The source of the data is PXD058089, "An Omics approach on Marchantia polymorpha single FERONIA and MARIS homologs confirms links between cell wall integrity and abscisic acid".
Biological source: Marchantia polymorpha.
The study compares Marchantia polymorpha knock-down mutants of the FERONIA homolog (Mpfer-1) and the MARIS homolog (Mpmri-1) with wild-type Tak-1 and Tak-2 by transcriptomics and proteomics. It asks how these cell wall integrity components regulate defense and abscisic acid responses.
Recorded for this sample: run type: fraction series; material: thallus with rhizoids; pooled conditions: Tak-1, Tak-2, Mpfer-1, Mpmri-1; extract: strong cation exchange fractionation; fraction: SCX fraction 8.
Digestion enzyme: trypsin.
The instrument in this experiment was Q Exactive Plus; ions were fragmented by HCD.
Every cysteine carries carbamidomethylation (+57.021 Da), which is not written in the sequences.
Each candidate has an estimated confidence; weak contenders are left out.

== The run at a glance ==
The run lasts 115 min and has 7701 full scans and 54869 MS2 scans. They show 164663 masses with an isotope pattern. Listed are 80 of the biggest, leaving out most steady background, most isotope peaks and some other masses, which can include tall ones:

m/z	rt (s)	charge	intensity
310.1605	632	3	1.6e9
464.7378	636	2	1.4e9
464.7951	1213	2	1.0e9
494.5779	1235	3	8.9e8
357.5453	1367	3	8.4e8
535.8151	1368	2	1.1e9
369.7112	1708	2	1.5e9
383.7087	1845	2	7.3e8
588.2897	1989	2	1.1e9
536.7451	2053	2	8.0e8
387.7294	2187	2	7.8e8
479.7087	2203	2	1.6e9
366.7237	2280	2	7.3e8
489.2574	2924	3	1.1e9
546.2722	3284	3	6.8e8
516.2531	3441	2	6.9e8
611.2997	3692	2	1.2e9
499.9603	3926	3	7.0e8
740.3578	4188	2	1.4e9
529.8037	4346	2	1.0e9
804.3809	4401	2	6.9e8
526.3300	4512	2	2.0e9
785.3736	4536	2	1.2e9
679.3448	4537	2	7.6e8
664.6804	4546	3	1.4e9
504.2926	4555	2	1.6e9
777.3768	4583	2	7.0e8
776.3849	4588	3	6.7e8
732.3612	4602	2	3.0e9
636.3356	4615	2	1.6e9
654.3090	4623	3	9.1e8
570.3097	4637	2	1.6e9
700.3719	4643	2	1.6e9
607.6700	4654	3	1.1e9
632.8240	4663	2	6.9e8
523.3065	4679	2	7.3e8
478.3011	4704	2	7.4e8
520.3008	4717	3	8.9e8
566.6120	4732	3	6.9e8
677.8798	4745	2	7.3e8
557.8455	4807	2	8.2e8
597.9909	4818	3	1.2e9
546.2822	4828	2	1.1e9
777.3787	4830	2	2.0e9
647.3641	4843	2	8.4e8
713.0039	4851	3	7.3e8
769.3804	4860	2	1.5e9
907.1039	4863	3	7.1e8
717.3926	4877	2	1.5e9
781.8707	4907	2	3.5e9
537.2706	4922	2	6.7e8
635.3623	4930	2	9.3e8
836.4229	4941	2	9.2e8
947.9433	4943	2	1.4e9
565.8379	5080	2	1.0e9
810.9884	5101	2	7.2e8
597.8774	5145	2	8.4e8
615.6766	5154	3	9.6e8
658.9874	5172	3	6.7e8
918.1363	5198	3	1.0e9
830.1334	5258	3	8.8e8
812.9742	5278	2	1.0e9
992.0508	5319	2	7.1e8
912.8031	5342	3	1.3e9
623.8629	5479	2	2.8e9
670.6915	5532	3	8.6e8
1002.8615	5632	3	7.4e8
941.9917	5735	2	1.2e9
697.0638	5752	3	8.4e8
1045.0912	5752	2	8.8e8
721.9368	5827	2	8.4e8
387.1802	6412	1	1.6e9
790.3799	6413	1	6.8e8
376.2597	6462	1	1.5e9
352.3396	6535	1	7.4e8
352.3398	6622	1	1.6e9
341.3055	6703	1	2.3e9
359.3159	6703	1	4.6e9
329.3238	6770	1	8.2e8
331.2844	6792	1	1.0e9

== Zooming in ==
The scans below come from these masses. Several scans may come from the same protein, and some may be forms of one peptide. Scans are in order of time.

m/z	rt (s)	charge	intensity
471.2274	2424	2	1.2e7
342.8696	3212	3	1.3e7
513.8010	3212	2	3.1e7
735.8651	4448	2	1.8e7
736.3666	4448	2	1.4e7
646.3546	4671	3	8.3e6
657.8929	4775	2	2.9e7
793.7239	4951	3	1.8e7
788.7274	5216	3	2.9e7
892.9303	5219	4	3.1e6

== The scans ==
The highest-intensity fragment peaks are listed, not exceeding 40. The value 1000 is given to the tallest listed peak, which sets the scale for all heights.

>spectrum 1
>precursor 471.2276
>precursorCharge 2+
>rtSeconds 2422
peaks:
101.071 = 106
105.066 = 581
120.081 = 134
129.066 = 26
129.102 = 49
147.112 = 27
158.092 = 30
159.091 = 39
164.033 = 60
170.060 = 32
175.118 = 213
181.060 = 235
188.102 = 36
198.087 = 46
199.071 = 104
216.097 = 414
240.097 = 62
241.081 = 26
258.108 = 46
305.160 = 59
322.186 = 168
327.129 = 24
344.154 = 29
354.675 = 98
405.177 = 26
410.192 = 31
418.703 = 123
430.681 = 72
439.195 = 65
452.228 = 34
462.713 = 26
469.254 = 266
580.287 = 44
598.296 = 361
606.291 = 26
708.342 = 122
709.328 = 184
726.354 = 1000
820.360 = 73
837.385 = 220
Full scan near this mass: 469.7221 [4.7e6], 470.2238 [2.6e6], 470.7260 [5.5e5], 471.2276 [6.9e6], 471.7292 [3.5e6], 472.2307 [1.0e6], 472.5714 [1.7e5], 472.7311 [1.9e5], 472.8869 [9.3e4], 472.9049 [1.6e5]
Peptide call: SQQEFFR
Match confidence: 99%
Peak identities: 175.118 y1, 322.186 y2, 469.254 y3, 598.296 y4, 726.354 y5, 216.097 b2, 344.154 b3, 158.092 y1-NH3, 305.160 y2-NH3, 452.228 y3-NH3, 580.287 y4-H2O, 708.342 y5-H2O, 709.328 y5-NH3, 354.675 y5-H2O++, 837.385 y6-NH3, 418.703 y6-H2O++, 198.087 b2-H2O, 199.071 b2-NH3, 327.129 b3-NH3, 188.102 a2, 462.713 precursor-NH3++, 240.097 internal QE-H2O, 258.108 internal QE, 405.177 internal QEF, 101.071 imm Q, 120.081 imm F

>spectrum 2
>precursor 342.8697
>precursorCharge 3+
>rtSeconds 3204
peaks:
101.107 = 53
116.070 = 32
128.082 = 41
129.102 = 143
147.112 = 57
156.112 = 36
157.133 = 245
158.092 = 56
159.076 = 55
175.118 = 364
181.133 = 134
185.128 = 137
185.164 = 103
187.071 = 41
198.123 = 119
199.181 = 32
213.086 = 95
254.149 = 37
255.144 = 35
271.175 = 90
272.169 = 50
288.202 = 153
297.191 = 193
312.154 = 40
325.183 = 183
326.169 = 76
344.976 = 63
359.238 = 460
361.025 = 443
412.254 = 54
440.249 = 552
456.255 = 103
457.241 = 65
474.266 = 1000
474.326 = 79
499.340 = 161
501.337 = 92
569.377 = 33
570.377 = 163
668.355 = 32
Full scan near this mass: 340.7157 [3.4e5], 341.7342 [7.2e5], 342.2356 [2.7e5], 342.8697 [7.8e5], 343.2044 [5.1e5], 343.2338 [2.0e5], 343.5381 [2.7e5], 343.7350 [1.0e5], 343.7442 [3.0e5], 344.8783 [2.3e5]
Peptide call: KVDPLDAIR
Match confidence: 99%
Peak identities: 175.118 y1, 288.202 y2, 359.238 y3, 474.266 y4, 440.249 b4, 668.355 b6, 158.092 y1-NH3, 271.175 y2-NH3, 456.255 y4-H2O, 457.241 y4-NH3, 325.183 b3-H2O, 326.169 b3-NH3, 101.107 a1, 412.254 a4, 157.133 internal AI-CO, 159.076 internal DA-CO, 185.128 internal AI, 187.071 internal DA, 213.086 internal DP, 312.154 internal VDP

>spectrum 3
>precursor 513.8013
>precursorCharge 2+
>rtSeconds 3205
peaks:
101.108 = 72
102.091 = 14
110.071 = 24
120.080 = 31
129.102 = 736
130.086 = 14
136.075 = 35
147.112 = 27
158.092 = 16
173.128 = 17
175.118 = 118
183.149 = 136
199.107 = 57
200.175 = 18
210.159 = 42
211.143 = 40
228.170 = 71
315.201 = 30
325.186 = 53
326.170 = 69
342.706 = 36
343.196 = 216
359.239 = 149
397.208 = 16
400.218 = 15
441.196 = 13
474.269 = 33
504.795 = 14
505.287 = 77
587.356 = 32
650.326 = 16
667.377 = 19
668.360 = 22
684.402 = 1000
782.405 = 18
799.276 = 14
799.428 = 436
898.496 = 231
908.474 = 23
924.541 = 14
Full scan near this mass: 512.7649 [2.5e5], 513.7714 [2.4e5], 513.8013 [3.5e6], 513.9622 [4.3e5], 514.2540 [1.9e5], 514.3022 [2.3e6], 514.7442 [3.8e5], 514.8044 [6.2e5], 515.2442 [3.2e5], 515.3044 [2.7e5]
The same neutral mass as scan 2, in a different charge state and at about the same time. Recurring here: scan 2's b6, y1, y3 and y4.
Peptide call: KVDPLDAIR
Match confidence: 99%
Peak identities: 175.118 y1, 359.239 y3, 474.269 y4, 684.402 y6, 342.706 y6++, 799.428 y7, 400.218 y7++, 898.496 y8, 228.170 b2, 343.196 b3, 668.360 b6, 158.092 y1-NH3, 667.377 y6-NH3, 782.405 y7-NH3, 210.159 b2-H2O, 211.143 b2-NH3, 325.186 b3-H2O, 326.170 b3-NH3, 101.108 a1, 200.175 a2, 315.201 a3, 504.795 precursor-H2O++, 505.287 precursor-NH3++, 397.208 internal PLDA, 441.196 internal DPLD

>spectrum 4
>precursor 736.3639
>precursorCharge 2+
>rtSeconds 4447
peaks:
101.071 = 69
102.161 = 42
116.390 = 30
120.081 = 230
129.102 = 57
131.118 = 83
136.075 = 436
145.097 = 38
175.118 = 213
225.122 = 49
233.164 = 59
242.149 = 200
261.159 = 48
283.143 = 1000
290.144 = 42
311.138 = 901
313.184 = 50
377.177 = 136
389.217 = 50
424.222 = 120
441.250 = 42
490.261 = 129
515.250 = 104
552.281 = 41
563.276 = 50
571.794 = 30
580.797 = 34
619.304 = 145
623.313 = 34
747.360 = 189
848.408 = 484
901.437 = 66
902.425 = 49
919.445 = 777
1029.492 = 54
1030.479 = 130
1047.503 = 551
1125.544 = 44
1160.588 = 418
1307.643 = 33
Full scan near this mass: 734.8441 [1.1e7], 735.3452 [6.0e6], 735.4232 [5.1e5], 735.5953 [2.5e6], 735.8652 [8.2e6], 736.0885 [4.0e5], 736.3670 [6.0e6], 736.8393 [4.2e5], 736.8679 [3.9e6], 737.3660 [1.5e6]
Peptide call: YFLQATQELSDR picked at isotope +1
Match confidence: 99%
Peak identities: 175.118 y1, 290.144 y2, 377.177 y3, 490.261 y4, 619.304 y5, 747.360 y6, 848.408 y7, 919.445 y8, 1047.503 y9, 1160.588 y10, 580.797 y10++, 311.138 b2, 424.222 b3, 552.281 b4, 623.313 b5, 901.437 y8-H2O, 902.425 y8-NH3, 1029.492 y9-H2O, 1030.479 y9-NH3, 515.250 y9-H2O++, 571.794 y10-H2O++, 283.143 a2, 233.164 internal FL-CO, 242.149 internal LQ, 261.159 internal FL, 313.184 internal LQA, 389.217 internal FLQ, 101.071 imm Q, 120.081 imm F, 136.075 imm Y

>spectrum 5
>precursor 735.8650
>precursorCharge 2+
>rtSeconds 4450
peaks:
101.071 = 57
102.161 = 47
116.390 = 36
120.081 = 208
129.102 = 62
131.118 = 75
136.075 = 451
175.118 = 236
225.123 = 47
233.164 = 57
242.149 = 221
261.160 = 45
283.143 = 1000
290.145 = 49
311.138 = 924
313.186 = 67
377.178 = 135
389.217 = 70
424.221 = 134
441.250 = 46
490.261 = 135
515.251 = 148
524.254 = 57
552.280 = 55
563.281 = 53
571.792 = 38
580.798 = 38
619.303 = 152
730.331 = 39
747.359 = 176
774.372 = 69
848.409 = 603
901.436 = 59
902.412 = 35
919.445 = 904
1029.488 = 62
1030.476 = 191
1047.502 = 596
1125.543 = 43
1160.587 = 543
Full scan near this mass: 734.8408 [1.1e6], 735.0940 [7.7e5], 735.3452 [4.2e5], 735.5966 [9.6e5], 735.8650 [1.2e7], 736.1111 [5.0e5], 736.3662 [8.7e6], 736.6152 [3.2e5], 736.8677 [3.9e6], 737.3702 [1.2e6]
Peptide call: YFLQATQELSDR
Match confidence: 99%
Peak identities: 175.118 y1, 290.145 y2, 377.178 y3, 490.261 y4, 619.303 y5, 747.359 y6, 848.409 y7, 919.445 y8, 1047.502 y9, 524.254 y9++, 1160.587 y10, 580.798 y10++, 311.138 b2, 424.221 b3, 552.280 b4, 730.331 y6-NH3, 901.436 y8-H2O, 902.412 y8-NH3, 1029.488 y9-H2O, 1030.476 y9-NH3, 515.251 y9-H2O++, 571.792 y10-H2O++, 283.143 a2, 233.164 internal FL-CO, 242.149 internal LQ, 261.160 internal FL, 313.186 internal LQA, 389.217 internal FLQ, 101.071 imm Q, 120.081 imm F, 136.075 imm Y

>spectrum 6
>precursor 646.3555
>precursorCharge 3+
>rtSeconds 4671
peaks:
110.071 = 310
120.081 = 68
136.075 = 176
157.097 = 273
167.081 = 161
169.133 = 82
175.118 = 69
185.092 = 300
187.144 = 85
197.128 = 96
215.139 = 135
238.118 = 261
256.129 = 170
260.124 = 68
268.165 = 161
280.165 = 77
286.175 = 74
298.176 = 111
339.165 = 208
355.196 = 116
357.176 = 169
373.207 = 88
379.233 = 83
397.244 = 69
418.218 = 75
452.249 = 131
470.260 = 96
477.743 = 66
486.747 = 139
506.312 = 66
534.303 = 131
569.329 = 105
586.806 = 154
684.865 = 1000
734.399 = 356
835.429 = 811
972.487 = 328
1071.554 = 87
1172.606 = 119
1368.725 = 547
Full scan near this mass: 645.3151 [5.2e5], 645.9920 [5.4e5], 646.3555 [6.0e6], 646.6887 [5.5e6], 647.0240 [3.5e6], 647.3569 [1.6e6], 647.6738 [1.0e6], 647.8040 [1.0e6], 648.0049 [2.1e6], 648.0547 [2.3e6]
Peptide call: PSATIVPVTVHPLEYTGR
Match confidence: 99%
Peak identities: 175.118 y1, 835.429 y7, 418.218 y7++, 972.487 y8, 486.747 y8++, 1071.554 y9, 1172.606 y10, 586.806 y10++, 1368.725 y12, 684.865 y12++, 734.399 y13++, 185.092 b2, 256.129 b3, 357.176 b4, 470.260 b5, 569.329 b6, 477.743 y8-H2O++, 167.081 b2-H2O, 238.118 b3-H2O, 339.165 b4-H2O, 452.249 b5-H2O, 157.097 a2, 169.133 internal VP-CO, 187.144 internal TI-CO, 197.128 internal VP, 215.139 internal TI, 260.124 internal SAT, 268.165 internal ATI-H2O, 280.165 internal PVT-H2O, 286.175 internal ATI, 298.176 internal PVT, 373.207 internal SATI, 397.244 internal VPVT, 534.303 internal PVTVH, 110.071 imm H, 136.075 imm Y

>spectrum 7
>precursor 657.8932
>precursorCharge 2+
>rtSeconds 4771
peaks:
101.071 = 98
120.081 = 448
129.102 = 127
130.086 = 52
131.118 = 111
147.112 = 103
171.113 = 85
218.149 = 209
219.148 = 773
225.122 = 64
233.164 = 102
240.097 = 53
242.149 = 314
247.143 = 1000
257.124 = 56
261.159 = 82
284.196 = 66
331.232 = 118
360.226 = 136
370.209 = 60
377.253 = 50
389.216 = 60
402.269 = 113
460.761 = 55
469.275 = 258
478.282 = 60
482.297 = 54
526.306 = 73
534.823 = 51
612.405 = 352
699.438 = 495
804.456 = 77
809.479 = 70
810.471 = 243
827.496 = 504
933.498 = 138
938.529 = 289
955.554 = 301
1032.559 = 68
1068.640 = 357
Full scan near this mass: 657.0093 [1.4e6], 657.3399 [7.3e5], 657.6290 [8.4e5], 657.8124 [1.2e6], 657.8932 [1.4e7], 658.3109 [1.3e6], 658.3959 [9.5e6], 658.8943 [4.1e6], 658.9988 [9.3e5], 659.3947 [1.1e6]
Peptide call: VFLQQSPLALAK
Match confidence: 99%
Peak identities: 147.112 y1, 218.149 y2, 331.232 y3, 402.269 y4, 612.405 y6, 699.438 y7, 827.496 y8, 955.554 y9, 478.282 y9++, 1068.640 y10, 534.823 y10++, 247.143 b2, 360.226 b3, 129.102 y1-H2O, 130.086 y1-NH3, 809.479 y8-H2O, 810.471 y8-NH3, 938.529 y9-NH3, 469.275 y9-H2O++, 526.306 y10-NH3++, 219.148 a2, 233.164 internal FL-CO, 242.149 internal LQ, 257.124 internal QQ, 261.159 internal FL, 370.209 internal LQQ, 389.216 internal FLQ, 101.071 imm Q, 120.081 imm F
Probably mixed in: VALVETLSSQIR, 2+, precursor 658.38. Ions: 171.113 b2, 284.196 b3, 804.456 y7, 933.498 y8, 1032.559 y9

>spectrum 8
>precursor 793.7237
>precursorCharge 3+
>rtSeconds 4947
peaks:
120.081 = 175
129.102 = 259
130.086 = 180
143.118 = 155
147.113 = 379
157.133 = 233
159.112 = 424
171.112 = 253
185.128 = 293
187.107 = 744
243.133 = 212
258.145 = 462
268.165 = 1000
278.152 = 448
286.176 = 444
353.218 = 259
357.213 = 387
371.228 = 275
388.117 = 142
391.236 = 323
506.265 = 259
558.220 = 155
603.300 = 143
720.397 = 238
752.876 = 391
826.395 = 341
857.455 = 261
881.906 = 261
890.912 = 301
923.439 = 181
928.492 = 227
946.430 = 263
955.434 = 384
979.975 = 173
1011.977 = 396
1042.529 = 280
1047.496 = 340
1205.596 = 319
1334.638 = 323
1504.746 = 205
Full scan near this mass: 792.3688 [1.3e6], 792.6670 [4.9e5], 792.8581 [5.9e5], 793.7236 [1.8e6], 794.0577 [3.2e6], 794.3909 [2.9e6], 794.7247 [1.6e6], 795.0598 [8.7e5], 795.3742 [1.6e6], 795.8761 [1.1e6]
Peptide call: VSVALEEM[Oxidation]GLEYNAHTIDIMK
Match confidence: 99%
Peak identities: 147.113 y1, 278.152 y2, 391.236 y3, 506.265 y4, 720.397 y6, 857.455 y7, 928.492 y8, 1042.529 y9, 1205.596 y10, 603.300 y10++, 1334.638 y11, 1504.746 y13, 752.876 y13++, 826.395 y14++, 890.912 y15++, 955.434 y16++, 1011.977 y17++, 1047.496 y18++, 187.107 b2, 286.176 b3, 357.213 b4, 129.102 y1-H2O, 130.086 y1-NH3, 881.906 y15-H2O++, 923.439 y16-CH4SO++, 946.430 y16-H2O++, 979.975 y17-CH4SO++, 268.165 b3-H2O, 159.112 a2, 143.118 internal VA-CO, 157.133 internal AL-CO, 171.112 internal VA, 185.128 internal AL, 243.133 internal LE, 258.145 internal SVA, 371.228 internal SVAL

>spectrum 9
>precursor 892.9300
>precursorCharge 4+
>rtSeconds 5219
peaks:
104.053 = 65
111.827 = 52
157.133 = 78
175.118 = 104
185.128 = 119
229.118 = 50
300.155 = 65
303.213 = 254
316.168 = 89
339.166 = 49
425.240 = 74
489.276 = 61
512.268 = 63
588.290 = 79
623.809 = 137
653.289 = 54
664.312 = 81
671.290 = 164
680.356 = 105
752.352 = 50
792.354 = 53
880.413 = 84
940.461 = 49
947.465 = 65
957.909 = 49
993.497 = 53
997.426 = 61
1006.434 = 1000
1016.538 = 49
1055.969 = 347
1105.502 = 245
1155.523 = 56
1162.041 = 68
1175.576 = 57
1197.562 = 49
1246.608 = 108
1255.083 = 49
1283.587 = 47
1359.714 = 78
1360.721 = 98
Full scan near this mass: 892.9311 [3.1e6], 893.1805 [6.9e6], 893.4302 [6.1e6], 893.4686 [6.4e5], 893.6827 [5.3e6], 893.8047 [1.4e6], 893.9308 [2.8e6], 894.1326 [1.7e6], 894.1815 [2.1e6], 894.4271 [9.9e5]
Peptide call: ALMANYSPVIDALVVPSEDYHQSEYTADADKR
Match confidence: 99%
Peak identities: 175.118 y1, 303.213 y2, 489.276 y4, 1155.523 y10, 1283.587 y11, 792.354 y13++, 957.909 y16++, 1006.434 y17++, 671.290 y17+++, 1055.969 y18++, 1105.502 y19++, 1162.041 y20++, 1197.562 y21++, 1255.083 y22++, 185.128 b2, 316.168 b3, 664.312 b6, 947.465 b9, 1175.576 b11, 1246.608 b12, 997.426 y17-H2O++, 157.133 a2, 229.118 internal ID, 300.155 internal IDA, 425.240 internal PVID, 104.053 imm M

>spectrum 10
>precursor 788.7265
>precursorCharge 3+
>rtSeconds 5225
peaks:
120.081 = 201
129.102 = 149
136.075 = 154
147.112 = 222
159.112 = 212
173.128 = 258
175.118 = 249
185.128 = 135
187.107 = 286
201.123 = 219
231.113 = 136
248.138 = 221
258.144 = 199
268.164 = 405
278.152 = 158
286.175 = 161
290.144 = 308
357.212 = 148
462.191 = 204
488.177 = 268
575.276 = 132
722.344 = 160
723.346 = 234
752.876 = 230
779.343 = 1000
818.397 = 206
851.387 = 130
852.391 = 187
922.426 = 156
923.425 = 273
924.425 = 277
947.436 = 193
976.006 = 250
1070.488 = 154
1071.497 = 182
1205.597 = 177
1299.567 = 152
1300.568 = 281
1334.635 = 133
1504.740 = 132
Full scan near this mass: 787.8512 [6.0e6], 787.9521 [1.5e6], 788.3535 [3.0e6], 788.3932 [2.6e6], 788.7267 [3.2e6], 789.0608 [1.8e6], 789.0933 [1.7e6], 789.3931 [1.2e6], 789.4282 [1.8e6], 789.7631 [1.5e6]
Peptide call: VSVALEEMGLEYNAHTIDIMK picked at isotope +1
Match confidence: 99%
Peak identities: 147.112 y1, 278.152 y2, 1205.597 y10, 1334.635 y11, 1504.740 y13, 752.876 y13++, 818.397 y14++, 947.436 y16++, 187.107 b2, 286.175 b3, 357.212 b4, 129.102 y1-H2O, 268.164 b3-H2O, 159.112 a2, 258.144 internal SVA, 136.075 imm Y

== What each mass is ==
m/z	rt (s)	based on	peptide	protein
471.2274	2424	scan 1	SQQEFFR	Xaa-Pro aminopeptidase P (A0A176VBA4)
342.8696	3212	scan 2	KVDPLDAIR	Xaa-Pro aminopeptidase P (A0A176VBA4)
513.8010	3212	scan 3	KVDPLDAIR	Xaa-Pro aminopeptidase P (A0A176VBA4)
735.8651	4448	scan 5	YFLQATQELSDR	Xaa-Pro aminopeptidase P (A0A176VBA4)
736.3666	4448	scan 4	YFLQATQELSDR picked at isotope +1	Xaa-Pro aminopeptidase P (A0A176VBA4)
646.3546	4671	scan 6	PSATIVPVTVHPLEYTGR	Xaa-Pro aminopeptidase P (A0A176VBA4)
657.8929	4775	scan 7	VFLQQSPLALAK	Xaa-Pro aminopeptidase P (A0A176VBA4)
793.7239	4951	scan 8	VSVALEEM[Oxidation]GLEYNAHTIDIMK	Glutathione S-transferase (A0A176VKM0)
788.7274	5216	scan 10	VSVALEEMGLEYNAHTIDIMK picked at isotope +1	Glutathione S-transferase (A0A176VKM0)
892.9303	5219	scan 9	ALMANYSPVIDALVVPSEDYHQSEYTADADKR	Xaa-Pro aminopeptidase P (A0A176VBA4)

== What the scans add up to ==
- Scans 1, 2, 3, 4, 5, 6, 7 and 9: 6 peptides of Xaa-Pro aminopeptidase P (AXG93_406s1470, A0A176VBA4). These scans cover residues 5-45, 74-85, 153-170, 338-349 and 423-429 of its 671 residues.